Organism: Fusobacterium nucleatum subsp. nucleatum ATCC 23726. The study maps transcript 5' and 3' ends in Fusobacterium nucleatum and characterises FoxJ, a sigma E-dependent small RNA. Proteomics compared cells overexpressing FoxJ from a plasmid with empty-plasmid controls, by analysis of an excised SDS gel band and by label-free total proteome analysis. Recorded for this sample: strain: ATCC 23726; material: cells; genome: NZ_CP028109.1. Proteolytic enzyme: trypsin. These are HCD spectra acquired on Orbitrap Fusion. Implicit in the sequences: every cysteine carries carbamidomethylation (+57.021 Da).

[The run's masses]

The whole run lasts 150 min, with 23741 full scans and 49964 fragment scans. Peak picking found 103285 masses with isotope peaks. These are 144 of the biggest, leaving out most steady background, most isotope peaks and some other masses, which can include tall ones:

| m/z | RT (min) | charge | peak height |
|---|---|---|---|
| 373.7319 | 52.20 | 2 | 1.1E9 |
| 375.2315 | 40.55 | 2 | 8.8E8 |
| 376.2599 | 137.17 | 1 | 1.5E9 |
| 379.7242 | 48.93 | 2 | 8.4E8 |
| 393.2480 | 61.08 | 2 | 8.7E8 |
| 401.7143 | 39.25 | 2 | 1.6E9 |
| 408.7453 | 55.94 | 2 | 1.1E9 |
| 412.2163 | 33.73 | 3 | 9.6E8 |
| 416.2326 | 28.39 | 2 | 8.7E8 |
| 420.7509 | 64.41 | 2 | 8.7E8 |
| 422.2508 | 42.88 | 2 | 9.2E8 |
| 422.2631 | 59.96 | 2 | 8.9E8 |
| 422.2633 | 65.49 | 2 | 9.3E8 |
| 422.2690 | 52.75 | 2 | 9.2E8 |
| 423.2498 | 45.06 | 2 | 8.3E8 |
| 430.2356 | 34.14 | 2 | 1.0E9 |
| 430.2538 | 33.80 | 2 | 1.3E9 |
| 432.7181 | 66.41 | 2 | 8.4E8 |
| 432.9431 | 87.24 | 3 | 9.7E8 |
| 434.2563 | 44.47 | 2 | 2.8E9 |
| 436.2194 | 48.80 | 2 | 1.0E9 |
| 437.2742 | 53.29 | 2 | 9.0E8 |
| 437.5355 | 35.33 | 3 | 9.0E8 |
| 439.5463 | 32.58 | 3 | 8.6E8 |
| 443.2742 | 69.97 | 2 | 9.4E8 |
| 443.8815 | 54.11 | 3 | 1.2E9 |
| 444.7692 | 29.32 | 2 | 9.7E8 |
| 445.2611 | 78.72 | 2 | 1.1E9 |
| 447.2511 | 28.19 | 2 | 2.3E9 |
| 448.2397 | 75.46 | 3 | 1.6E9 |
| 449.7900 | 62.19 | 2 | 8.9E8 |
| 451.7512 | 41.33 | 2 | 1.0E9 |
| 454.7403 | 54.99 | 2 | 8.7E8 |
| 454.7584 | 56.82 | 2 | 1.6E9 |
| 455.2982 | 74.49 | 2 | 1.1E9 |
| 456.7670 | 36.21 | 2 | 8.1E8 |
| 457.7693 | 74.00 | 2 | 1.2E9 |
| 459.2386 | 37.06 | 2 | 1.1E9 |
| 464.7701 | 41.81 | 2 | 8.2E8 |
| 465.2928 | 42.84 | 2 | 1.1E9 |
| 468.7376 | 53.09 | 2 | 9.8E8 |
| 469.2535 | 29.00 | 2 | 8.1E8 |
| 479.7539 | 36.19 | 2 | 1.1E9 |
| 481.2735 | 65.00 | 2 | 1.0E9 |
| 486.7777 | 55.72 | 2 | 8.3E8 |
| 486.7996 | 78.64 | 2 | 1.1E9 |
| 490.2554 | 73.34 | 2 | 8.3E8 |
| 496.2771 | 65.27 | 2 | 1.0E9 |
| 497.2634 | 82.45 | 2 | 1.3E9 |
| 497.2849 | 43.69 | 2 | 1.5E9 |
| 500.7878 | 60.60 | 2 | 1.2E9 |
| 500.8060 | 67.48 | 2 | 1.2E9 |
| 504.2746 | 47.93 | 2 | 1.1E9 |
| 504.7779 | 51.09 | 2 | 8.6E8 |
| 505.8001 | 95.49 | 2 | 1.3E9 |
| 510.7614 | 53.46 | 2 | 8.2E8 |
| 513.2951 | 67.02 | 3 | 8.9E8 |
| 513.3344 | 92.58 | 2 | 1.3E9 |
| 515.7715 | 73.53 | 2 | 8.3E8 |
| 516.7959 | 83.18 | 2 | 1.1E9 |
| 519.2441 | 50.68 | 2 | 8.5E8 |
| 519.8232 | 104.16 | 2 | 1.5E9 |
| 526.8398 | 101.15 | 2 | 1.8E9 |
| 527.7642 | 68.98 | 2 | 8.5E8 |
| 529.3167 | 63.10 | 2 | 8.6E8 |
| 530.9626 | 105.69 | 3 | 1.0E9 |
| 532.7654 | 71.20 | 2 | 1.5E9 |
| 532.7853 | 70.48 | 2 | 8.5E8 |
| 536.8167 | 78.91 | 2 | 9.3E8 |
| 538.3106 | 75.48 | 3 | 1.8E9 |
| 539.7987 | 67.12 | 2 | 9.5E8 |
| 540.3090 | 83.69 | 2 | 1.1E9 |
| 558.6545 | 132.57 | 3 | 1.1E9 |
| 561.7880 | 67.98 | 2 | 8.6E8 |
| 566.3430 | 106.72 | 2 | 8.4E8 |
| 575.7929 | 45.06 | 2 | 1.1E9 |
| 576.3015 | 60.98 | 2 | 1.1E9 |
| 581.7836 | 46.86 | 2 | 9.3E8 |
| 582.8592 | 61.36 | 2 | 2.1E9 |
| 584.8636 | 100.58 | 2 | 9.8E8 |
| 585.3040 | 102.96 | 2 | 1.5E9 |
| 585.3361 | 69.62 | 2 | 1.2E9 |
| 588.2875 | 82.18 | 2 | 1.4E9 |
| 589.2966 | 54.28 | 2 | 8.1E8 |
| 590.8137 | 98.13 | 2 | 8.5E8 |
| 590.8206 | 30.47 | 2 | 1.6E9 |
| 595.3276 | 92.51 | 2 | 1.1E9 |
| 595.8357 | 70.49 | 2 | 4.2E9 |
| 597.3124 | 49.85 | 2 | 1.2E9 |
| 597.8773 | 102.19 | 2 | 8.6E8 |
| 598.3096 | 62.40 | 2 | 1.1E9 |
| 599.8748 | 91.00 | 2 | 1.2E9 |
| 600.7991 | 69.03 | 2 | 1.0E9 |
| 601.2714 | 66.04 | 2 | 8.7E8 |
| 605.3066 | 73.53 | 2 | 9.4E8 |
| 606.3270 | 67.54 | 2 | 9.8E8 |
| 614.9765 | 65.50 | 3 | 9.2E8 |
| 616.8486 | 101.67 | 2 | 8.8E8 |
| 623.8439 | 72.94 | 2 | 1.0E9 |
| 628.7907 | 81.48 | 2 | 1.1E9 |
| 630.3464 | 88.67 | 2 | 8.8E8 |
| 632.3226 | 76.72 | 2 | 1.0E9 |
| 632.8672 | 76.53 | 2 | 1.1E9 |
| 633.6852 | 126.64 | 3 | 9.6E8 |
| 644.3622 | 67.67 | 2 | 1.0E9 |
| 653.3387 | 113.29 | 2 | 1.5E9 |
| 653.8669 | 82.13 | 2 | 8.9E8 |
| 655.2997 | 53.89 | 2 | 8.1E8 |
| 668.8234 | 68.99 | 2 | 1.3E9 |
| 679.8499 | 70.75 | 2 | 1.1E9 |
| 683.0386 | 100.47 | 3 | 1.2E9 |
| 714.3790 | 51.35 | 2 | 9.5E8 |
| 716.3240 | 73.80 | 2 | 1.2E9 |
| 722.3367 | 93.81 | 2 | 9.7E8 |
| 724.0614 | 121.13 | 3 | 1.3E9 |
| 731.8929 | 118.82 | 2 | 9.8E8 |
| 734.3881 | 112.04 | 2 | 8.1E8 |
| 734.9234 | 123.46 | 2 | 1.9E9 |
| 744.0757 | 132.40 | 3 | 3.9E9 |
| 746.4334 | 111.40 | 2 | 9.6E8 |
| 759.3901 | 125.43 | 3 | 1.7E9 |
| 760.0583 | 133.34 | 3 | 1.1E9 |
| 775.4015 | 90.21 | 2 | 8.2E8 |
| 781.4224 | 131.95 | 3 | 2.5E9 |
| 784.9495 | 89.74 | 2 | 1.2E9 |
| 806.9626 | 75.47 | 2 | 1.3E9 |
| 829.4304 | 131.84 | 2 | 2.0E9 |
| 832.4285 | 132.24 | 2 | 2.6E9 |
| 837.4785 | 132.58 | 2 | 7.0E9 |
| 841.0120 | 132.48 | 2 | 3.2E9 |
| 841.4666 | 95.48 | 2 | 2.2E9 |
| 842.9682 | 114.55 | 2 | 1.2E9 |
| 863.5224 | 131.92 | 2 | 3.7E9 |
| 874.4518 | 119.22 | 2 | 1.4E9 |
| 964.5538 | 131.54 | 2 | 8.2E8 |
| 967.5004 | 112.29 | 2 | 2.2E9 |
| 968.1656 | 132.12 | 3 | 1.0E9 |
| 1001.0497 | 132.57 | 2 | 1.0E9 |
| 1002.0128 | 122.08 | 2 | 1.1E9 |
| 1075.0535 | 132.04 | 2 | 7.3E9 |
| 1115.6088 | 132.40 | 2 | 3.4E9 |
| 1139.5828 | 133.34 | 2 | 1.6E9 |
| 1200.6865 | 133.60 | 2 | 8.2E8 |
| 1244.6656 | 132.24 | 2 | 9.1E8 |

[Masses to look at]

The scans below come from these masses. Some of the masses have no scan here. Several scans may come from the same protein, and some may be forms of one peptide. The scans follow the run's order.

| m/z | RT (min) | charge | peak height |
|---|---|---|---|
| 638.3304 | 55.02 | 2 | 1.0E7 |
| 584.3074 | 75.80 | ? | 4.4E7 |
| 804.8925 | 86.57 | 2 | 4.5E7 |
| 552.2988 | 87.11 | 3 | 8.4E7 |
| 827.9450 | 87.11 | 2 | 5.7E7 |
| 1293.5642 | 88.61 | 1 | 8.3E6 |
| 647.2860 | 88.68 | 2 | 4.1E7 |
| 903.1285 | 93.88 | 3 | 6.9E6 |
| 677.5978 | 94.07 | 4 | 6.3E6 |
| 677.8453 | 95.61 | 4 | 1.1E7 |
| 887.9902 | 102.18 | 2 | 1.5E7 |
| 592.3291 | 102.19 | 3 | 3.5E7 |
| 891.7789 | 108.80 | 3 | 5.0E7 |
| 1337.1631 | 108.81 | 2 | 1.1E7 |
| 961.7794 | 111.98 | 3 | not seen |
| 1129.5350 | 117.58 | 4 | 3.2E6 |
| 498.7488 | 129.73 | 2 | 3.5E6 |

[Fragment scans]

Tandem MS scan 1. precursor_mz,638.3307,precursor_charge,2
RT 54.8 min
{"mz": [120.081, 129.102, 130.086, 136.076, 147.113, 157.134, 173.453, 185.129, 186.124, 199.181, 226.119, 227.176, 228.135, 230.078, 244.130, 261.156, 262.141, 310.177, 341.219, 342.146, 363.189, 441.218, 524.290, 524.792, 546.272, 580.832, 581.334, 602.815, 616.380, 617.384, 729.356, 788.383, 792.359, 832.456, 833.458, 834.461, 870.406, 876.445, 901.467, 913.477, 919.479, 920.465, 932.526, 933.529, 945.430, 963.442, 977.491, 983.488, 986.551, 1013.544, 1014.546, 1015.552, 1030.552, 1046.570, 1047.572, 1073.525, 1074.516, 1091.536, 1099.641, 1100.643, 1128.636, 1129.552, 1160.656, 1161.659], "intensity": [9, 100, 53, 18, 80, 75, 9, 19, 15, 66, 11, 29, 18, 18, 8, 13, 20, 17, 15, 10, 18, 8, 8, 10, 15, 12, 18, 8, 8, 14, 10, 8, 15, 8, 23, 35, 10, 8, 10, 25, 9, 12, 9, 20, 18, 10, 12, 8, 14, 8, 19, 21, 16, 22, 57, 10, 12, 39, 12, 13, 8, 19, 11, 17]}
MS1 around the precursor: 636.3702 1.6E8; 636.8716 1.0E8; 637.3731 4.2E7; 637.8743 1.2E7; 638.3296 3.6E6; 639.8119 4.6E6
Peptide candidates:
1) KYHDMILNNK - 90%
Source protein: DUF454 domain-containing protein (CJ209_09075, A0A2N6TGV2)
Marked peaks: y1-H2O at 129.102 | y1-NH3 at 130.086 | immonium Y at 136.076 | y1 at 147.113 | y2-NH3 at 244.130 | y2 at 261.156 | b6 at 788.383 | b7 at 901.467 | b9 at 1129.552

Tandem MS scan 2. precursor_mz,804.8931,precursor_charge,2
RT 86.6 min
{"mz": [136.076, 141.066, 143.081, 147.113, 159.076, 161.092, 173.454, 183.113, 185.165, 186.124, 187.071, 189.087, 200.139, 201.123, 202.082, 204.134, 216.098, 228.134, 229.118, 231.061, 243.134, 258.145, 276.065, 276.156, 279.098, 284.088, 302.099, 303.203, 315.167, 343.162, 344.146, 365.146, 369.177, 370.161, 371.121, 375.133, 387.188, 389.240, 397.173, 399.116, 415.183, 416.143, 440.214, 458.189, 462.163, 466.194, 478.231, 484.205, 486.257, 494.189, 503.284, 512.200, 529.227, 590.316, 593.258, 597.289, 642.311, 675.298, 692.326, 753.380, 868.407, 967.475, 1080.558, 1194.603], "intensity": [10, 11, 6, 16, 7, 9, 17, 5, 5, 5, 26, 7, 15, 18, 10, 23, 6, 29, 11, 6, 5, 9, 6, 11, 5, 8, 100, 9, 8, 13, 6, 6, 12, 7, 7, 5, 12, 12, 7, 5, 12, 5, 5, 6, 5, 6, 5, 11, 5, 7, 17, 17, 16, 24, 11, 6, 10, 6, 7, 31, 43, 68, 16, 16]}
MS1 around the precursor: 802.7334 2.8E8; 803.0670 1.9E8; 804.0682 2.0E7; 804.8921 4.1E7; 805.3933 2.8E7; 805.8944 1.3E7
Peptide candidates:
1) ADDLNIVDYSNLEK - 99%
Source protein: Amidinotransferase (HMPREF0397_0388, D5RB03)
Marked peaks: immonium Y at 136.076 | y1 at 147.113 | a2 at 159.076 | b2 at 187.071 | int LN-CO at 200.139 | int DL-CO at 201.123 | int SN at 202.082 | int LN at 228.134 | int DL at 229.118 | int DD at 231.061 | int LE at 243.134 | y2-H2O at 258.145 | y2 at 276.156 | int DY at 279.098 | b3-H2O at 284.088 | b3 at 302.099 | int SNL at 315.167 | int DLN at 343.162 | int DDL at 344.146 | int YSN at 365.146 | a4 at 387.188 | y3 at 389.240 | b4-H2O at 397.173 | b4 at 415.183 | int DDLN at 458.189 | int YSNL at 478.231 | y4-NH3 at 486.257 | y4 at 503.284 | b5-NH3 at 512.200 | b5 at 529.227 | y5 at 590.316 | b6 at 642.311 | y6 at 753.380 | y7 at 868.407 | y8 at 967.475 | y9 at 1080.558 | y10 at 1194.603

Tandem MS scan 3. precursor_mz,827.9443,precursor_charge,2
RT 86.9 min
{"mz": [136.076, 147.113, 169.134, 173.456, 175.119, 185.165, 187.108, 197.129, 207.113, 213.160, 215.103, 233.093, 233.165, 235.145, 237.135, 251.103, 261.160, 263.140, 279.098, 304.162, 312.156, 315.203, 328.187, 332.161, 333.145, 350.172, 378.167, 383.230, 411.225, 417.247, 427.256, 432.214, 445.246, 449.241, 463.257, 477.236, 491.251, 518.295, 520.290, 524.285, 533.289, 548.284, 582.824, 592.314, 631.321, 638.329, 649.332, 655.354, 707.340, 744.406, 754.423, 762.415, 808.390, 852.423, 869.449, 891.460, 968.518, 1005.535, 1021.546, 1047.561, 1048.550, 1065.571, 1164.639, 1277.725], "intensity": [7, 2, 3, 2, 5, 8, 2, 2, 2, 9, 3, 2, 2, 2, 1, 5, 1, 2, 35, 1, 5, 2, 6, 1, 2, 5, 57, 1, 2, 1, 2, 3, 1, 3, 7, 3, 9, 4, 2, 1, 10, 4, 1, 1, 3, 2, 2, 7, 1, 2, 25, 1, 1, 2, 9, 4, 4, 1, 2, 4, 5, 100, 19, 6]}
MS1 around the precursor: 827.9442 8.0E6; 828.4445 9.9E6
Peptide candidates:
1) YDVIVPVDVHTIER - 99%
Source protein: Amidinotransferase (HMPREF0397_0388, D5RB03)
Marked peaks: immonium Y at 136.076 | int VP-CO at 169.134 | y1 at 175.119 | int VI-CO at 185.165 | int DV-CO at 187.108 | int VP at 197.129 | int VI at 213.160 | int DV at 215.103 | int VH at 237.135 | a2 at 251.103 | b2 at 279.098 | y2 at 304.162 | int PVD at 312.156 | int DVI at 328.187 | a3 at 350.172 | b3 at 378.167 | int VPVD at 411.225 | y3 at 417.247 | int DVIV at 427.256 | a4 at 463.257 | b4 at 491.251 | y4 at 518.295 | y9-H2O^2+ at 524.285 | y9^2+ at 533.289 | int PVDVH at 548.284 | y10^2+ at 582.824 | y5-NH3 at 638.329 | int PVDVHT at 649.332 | y5 at 655.354 | y6 at 754.423 | y7-NH3 at 852.423 | y7 at 869.449 | y8 at 968.518 | y9-H2O at 1047.561 | y9-NH3 at 1048.550 | y9 at 1065.571 | y10 at 1164.639 | y11 at 1277.725

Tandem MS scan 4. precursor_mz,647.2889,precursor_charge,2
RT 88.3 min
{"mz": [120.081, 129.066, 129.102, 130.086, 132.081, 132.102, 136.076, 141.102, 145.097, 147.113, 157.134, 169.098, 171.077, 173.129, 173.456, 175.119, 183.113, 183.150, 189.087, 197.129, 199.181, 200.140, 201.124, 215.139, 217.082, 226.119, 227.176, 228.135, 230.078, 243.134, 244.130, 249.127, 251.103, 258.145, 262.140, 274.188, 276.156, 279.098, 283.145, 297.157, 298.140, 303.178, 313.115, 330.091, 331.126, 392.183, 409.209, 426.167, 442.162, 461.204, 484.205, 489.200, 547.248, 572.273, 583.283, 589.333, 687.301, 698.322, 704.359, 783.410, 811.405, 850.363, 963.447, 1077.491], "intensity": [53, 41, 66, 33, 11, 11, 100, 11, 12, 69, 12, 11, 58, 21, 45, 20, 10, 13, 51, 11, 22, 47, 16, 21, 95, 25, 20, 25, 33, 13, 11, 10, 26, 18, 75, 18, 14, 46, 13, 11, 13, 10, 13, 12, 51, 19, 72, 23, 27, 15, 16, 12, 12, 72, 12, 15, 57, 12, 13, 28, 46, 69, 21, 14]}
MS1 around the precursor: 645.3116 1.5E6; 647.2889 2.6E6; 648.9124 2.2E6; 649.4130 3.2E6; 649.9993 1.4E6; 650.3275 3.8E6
Peptide candidates:
1) TDNLYDYFDK - 99%
Source protein: Amidinotransferase (HMPREF0397_0388, D5RB03)
Marked peaks: immonium F at 120.081 | y1-H2O at 129.102 | y1-NH3 at 130.086 | immonium Y at 136.076 | y1 at 147.113 | a2 at 189.087 | int NL-CO at 200.140 | b2 at 217.082 | int NL at 228.135 | int DN at 230.078 | y2-H2O at 244.130 | int YD-CO at 251.103 | y2 at 262.140 | int YD at 279.098 | b3-H2O at 313.115 | b3 at 331.126 | y3-NH3 at 392.183 | y3 at 409.209 | int DYF at 426.167 | int YDY at 442.162 | y4 at 572.273 | y5 at 687.301 | y6 at 850.363 | y7 at 963.447 | y8 at 1077.491

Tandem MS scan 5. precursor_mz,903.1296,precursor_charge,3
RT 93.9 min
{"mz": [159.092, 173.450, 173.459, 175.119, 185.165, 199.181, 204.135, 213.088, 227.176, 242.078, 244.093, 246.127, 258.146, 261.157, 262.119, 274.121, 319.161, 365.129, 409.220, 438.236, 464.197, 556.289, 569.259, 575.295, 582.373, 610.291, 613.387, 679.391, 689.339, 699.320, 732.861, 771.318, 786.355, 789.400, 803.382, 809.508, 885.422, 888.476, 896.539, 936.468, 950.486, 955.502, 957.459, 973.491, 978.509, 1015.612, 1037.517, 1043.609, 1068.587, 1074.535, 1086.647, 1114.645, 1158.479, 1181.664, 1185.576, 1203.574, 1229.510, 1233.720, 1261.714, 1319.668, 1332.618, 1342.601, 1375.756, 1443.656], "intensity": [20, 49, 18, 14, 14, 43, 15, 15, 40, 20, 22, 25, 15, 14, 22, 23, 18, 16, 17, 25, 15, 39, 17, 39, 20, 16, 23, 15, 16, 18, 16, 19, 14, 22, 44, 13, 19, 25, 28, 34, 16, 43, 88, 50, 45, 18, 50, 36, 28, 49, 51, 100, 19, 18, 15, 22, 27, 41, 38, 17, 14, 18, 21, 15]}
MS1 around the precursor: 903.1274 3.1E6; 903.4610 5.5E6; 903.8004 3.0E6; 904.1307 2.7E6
Peptide candidates:
1) ILMVRPVSFAFNEETAVNNHYQK - 99%
Source protein: Amidinotransferase (HMPREF0397_0388, D5RB03)
Marked peaks: a2 at 199.181 | b2 at 227.176 | y2-NH3 at 258.146 | y3 at 438.236 | y4 at 575.295 | b5 at 613.387 | y5 at 689.339 | y6-NH3 at 786.355 | y6 at 803.382 | b7 at 809.508 | y7-NH3 at 885.422 | b8 at 896.539 | y8 at 973.491 | a9 at 1015.612 | b9 at 1043.609 | y9 at 1074.535 | a10 at 1086.647 | b10 at 1114.645 | y10-H2O at 1185.576 | y10 at 1203.574 | a11 at 1233.720 | b11 at 1261.714 | y11 at 1332.618 | b12 at 1375.756

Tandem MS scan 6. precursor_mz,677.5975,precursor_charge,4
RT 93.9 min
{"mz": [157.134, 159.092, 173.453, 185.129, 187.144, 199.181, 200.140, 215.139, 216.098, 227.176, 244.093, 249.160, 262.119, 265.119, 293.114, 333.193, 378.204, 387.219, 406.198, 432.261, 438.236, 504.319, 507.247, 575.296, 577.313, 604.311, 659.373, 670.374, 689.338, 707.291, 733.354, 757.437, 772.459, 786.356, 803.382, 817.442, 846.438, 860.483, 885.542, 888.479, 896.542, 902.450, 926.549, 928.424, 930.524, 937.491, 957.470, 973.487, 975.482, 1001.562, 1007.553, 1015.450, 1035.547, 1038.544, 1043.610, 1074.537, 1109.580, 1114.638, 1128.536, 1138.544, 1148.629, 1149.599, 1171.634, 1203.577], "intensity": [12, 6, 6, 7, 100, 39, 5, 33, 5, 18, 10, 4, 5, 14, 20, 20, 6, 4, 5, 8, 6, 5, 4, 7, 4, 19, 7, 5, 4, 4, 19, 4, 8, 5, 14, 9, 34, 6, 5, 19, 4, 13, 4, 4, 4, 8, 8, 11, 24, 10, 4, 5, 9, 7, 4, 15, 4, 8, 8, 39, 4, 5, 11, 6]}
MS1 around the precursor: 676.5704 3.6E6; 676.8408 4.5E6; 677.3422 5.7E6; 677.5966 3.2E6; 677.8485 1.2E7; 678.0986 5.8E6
Same neutral mass as scan 5, in a different charge state and at about the same time. Shared peaks include that scan's b10, y3, y4, y5, y6, y8, y9 and y10.
Peptide candidates:
1) ILMVRPVSFAFNEETAVNNHYQK - 99%
Source protein: Amidinotransferase (HMPREF0397_0388, D5RB03)
Marked peaks: a2 at 199.181 | b2 at 227.176 | int MVR at 387.219 | y3 at 438.236 | y4 at 575.296 | y5 at 689.338 | y6-NH3 at 786.356 | y6 at 803.382 | b8 at 896.542 | y7 at 902.450 | y8 at 973.487 | b9 at 1043.610 | y9 at 1074.537 | b10 at 1114.638 | y10 at 1203.577
Further peaks fit a co-eluting peptide: TLYELEGDVWK, charge 2, m/z 676.84; its peaks: b2 at 215.139 | y2 at 333.193 | b3 at 378.204 | y3 at 432.261 | b4 at 507.247 | y5 at 604.311 | y6 at 733.354 | y7 at 846.438 | y8 at 975.482 | y9 at 1138.544

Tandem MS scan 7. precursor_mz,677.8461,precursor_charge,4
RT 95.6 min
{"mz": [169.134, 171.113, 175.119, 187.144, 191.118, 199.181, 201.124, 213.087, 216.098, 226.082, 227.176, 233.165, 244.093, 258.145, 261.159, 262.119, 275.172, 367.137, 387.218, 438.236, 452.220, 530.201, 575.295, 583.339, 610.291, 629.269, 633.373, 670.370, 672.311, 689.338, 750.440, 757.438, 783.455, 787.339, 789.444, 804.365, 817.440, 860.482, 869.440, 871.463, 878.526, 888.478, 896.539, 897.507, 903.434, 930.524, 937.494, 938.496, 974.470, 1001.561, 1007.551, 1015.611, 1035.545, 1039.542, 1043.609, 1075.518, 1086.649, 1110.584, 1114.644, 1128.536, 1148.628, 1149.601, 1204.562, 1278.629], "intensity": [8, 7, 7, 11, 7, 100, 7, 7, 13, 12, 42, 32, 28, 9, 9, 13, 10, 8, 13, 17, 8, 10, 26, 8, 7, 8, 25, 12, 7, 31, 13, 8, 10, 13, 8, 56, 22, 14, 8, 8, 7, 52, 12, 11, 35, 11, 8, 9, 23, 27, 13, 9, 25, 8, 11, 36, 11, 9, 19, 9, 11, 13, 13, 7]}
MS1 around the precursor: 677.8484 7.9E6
Compared with scan 5, the neutral mass is about 0.99 Da heavier. Shared peaks include scan 5's b2, b8, b9, b10, y3, y4 and y5. Moved by the same mass: that scan's y6 to 804.365, y8 to 974.470, y9 to 1075.518, y10 to 1204.562.
Peptide candidates:
1) ILMVRPVSFAFNEETAVN[+0.9840]NHYQK - 95%
Source protein: Amidinotransferase (HMPREF0397_0388, D5RB03)
Marked peaks: int AV at 171.113 | a2 at 199.181 | int NE-CO at 216.098 | int NE-H2O at 226.082 | b2 at 227.176 | int NE at 244.093 | y2-NH3 at 258.145 | int FN at 262.119 | y2 at 275.172 | int N[+0.9840]NH at 367.137 | int MVR at 387.218 | y3 at 438.236 | y7^2+ at 452.220 | int N[+0.9840]NHY at 530.201 | y4 at 575.295 | y5-NH3 at 672.311 | y5 at 689.338 | y6-NH3 at 787.339 | y6 at 804.365 | b8-H2O at 878.526 | b8 at 896.539 | y7 at 903.434 | y8 at 974.470 | a9 at 1015.611 | b9 at 1043.609 | y9 at 1075.518 | a10 at 1086.649 | b10 at 1114.644 | y10 at 1204.562

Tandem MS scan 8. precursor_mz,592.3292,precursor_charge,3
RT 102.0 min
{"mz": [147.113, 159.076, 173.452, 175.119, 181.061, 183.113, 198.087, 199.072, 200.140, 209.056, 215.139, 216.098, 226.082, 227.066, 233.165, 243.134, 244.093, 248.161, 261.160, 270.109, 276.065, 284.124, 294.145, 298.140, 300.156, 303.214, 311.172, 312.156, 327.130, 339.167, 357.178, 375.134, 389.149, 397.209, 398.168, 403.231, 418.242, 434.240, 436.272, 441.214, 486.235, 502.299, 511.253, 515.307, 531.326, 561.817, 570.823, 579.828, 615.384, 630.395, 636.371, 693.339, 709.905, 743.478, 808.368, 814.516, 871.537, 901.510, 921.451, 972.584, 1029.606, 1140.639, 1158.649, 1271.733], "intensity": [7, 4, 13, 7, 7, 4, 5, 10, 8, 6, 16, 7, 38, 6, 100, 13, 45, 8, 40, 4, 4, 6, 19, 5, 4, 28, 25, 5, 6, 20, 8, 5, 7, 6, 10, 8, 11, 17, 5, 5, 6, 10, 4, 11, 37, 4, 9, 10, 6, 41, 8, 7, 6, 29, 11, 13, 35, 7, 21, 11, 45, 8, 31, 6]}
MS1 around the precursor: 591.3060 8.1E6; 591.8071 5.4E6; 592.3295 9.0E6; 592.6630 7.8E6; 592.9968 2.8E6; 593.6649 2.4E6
Peptide candidates:
1) ENIFLEGTGALVLDRK - 99%
Source protein: Amidinotransferase (HMPREF0397_0388, D5RB03)
Marked peaks: y1 at 147.113 | int GT at 159.076 | int LE-CO at 215.139 | a2 at 216.098 | b2-H2O at 226.082 | b2-NH3 at 227.066 | int IF-CO at 233.165 | int LE at 243.134 | b2 at 244.093 | int IF at 261.160 | int LEG at 300.156 | y2 at 303.214 | b3-H2O at 339.167 | b3 at 357.178 | y3 at 418.242 | y8^2+ at 436.272 | b4-H2O at 486.235 | y10^2+ at 515.307 | y4 at 531.326 | y11-H2O^2+ at 570.823 | y11^2+ at 579.828 | y5 at 630.395 | y12^2+ at 636.371 | y13^2+ at 709.905 | y6 at 743.478 | y7 at 814.516 | y8 at 871.537 | y9 at 972.584 | y10 at 1029.606 | y11-H2O at 1140.639 | y11 at 1158.649 | y12 at 1271.733

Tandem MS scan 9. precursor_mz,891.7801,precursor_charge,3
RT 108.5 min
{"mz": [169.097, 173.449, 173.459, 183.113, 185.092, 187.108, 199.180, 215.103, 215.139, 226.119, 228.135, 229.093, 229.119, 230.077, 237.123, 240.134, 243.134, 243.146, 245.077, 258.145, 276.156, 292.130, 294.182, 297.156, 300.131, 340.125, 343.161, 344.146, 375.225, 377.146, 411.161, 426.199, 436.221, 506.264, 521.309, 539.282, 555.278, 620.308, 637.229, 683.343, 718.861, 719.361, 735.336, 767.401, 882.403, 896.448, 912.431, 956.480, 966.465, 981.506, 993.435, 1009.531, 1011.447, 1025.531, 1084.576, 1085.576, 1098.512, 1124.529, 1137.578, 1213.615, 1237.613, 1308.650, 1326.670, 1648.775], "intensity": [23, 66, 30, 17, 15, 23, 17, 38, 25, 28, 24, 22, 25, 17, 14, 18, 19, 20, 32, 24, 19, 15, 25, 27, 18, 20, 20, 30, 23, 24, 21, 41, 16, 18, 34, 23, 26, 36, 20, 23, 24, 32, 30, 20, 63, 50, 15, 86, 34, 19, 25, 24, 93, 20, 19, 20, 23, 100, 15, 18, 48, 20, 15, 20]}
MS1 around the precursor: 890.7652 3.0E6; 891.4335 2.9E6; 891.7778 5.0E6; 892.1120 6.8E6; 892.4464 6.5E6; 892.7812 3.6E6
Peptide candidates:
1) LDNKPAQEIQNNALIEFDNMVEK - 99%
Source protein: Amidinotransferase (HMPREF0397_0388, D5RB03)
Marked peaks: b2 at 229.119 | y2-H2O at 258.145 | y2 at 276.156 | int PAQ at 297.156 | int NNA at 300.131 | b3 at 343.161 | y3 at 375.225 | int FDN at 377.146 | int PAQE at 426.199 | y4 at 506.264 | int PAQEI at 539.282 | y5 at 620.308 | b12^2+ at 683.343 | b13^2+ at 718.861 | b13^2+ isotope at 719.361 | y6 at 735.336 | b7 at 767.401 | y7 at 882.403 | b8 at 896.448 | y8-H2O at 993.435 | b9 at 1009.531 | y8 at 1011.447 | y9 at 1124.529 | y10 at 1237.613 | y11 at 1308.650

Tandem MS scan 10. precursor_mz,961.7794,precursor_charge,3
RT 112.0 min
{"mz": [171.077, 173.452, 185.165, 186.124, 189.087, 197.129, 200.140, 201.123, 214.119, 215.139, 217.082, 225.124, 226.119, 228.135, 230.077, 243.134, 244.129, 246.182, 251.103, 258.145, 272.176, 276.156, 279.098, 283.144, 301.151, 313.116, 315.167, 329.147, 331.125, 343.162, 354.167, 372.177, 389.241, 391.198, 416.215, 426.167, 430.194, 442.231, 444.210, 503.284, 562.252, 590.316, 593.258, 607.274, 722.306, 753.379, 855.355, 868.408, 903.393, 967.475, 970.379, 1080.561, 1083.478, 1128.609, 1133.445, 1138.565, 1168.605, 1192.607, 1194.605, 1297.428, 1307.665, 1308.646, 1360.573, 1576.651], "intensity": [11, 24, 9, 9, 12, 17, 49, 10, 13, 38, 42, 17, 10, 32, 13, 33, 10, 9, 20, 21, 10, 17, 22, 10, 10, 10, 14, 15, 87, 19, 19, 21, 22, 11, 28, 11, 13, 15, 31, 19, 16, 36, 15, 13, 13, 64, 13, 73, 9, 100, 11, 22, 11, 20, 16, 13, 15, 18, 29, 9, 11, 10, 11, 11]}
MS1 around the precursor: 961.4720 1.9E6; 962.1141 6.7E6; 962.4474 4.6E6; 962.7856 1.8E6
Relative to scan 2, this peptide measures about 1274.54 Da heavier. Recurring here: scan 2's y3, y4, y5, y6, y7, y8, y9 and y10. Shifted by that mass: that scan's b3 to 1576.651 (b13 here).
Peptide candidates:
1) TDNLYDYFDKADDLNIVDYSNLEK - 99%
Source protein: Amidinotransferase (HMPREF0397_0388, D5RB03)
Marked peaks: a2 at 189.087 | int KA at 200.140 | int LE-CO at 215.139 | b2 at 217.082 | int LE-H2O at 225.124 | int NL at 228.135 | int DN at 230.077 | int LE at 243.134 | int DK at 244.129 | int YS at 251.103 | y2-H2O at 258.145 | y2 at 276.156 | int YD at 279.098 | b3-H2O at 313.116 | int DKA at 315.167 | b3 at 331.125 | int DNL at 343.162 | y3 at 389.241 | int NLY at 391.198 | a4 at 416.215 | int DYF at 426.167 | int DKAD at 430.194 | int NIVD at 442.231 | b4 at 444.210 | y4 at 503.284 | y5 at 590.316 | b5 at 607.274 | b6 at 722.306 | y6 at 753.379 | y7 at 868.408 | y8 at 967.475 | y9 at 1080.561 | y10 at 1194.605 | b13 at 1576.651

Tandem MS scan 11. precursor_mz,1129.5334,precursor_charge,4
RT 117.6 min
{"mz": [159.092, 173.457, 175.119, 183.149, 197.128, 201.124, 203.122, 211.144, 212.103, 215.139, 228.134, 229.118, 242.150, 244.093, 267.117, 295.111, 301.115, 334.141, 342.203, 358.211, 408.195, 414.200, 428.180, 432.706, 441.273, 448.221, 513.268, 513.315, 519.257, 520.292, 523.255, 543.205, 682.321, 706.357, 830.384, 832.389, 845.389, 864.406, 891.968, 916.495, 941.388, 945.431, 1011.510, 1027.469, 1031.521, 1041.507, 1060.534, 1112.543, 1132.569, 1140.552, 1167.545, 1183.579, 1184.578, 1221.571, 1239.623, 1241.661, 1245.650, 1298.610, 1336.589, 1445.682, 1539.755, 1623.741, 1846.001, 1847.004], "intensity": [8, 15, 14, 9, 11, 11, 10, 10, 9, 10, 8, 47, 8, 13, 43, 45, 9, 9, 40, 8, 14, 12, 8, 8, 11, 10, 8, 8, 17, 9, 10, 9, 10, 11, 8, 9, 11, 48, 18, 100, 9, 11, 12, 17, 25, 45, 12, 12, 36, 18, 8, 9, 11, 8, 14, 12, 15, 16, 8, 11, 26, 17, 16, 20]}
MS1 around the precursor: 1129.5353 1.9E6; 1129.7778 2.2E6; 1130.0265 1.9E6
Peptide candidates:
1) VMQDTKEPHTPDSIFPNNWFSTHYSNTVVLYPMFAENR at M+2 - 50%
Source protein: Amidinotransferase (HMPREF0397_0388, D5RB03), if the peptide is right
Marked peaks: immonium W at 159.092 | y1 at 175.119 | a2 at 203.122 | y7^2+ at 432.706 | b7 at 832.389 | y7 at 864.406 | y8 at 1027.469 | y9 at 1140.552 | b10 at 1167.545 | y10 at 1239.623

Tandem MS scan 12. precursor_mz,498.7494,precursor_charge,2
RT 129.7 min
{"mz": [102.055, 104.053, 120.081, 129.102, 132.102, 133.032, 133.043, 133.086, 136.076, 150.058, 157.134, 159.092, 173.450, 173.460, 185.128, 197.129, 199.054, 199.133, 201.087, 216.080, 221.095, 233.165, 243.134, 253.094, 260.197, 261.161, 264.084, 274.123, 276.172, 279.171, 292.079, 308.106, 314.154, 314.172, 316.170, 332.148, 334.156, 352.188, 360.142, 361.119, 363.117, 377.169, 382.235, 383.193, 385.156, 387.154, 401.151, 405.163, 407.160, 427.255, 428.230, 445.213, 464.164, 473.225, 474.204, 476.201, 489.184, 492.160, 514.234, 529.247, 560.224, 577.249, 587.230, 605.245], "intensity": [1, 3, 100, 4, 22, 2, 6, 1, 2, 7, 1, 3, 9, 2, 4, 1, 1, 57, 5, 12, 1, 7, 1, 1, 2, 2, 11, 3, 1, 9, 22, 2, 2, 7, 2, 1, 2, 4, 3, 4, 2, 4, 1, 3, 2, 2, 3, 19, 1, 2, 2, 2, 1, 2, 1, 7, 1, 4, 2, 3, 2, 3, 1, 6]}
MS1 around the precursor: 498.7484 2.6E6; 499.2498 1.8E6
Peptide candidates:
1) CMIAELFI - 99%
Source protein: Amidinotransferase (HMPREF0397_0388, D5RB03)
Marked peaks: immonium E at 102.055 | immonium M at 104.053 | immonium F at 120.081 | y1 at 132.102 | a1 at 133.043 | int IA-CO at 157.134 | int IA at 185.128 | int AE at 201.087 | int EL at 243.134 | y2-H2O at 261.161 | a2 at 264.084 | y2 at 279.171 | b2 at 292.079 | int IAE at 314.172 | int MIA at 316.170 | a3 at 377.169 | b3-H2O at 387.154 | b3 at 405.163 | int IAEL at 427.255 | int MIAE at 445.213 | b4 at 476.201 | a5 at 577.249 | b5-H2O at 587.230 | b5 at 605.245

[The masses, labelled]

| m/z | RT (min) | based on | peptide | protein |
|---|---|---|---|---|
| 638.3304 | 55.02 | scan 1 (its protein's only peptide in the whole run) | KYHDMILNNK | DUF454 domain-containing protein (A0A2N6TGV2) (rests on one peptide) |
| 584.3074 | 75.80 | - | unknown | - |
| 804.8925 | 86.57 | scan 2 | ADDLNIVDYSNLEK | Amidinotransferase (D5RB03) |
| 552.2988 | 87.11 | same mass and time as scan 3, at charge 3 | YDVIVPVDVHTIER | Amidinotransferase (D5RB03) |
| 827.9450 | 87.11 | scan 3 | YDVIVPVDVHTIER | Amidinotransferase (D5RB03) |
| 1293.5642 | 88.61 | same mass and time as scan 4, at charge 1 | TDNLYDYFDK | Amidinotransferase (D5RB03) |
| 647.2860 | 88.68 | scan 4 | TDNLYDYFDK | Amidinotransferase (D5RB03) |
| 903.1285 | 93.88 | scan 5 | ILMVRPVSFAFNEETAVNNHYQK | Amidinotransferase (D5RB03) |
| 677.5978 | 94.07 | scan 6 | ILMVRPVSFAFNEETAVNNHYQK | Amidinotransferase (D5RB03) |
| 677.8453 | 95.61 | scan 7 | ILMVRPVSFAFNEETAVN[+0.9840]NHYQK | Amidinotransferase (D5RB03) |
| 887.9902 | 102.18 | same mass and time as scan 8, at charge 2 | ENIFLEGTGALVLDRK | Amidinotransferase (D5RB03) |
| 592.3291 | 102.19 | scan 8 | ENIFLEGTGALVLDRK | Amidinotransferase (D5RB03) |
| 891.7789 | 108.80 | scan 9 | LDNKPAQEIQNNALIEFDNMVEK | Amidinotransferase (D5RB03) |
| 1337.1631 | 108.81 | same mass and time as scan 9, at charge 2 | LDNKPAQEIQNNALIEFDNMVEK | Amidinotransferase (D5RB03) |
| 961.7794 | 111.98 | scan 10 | TDNLYDYFDKADDLNIVDYSNLEK | Amidinotransferase (D5RB03) |
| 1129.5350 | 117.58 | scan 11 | VMQDTKEPHTPDSIFPNNWFSTHYSNTVVLYPMFAENR at M+2 (only a guess) | Amidinotransferase (D5RB03), if the peptide is right |
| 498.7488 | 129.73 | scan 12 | CMIAELFI | Amidinotransferase (D5RB03) |

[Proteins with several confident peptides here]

- Scans 2, 3, 4, 5, 6, 7, 8, 9, 10 and 12: 8 peptides of Amidinotransferase (HMPREF0397_0388, D5RB03). These scans cover residues 13-58, 110-149, 282-295 and 303-310 of its 310 residues. Scan 11 may belong here too.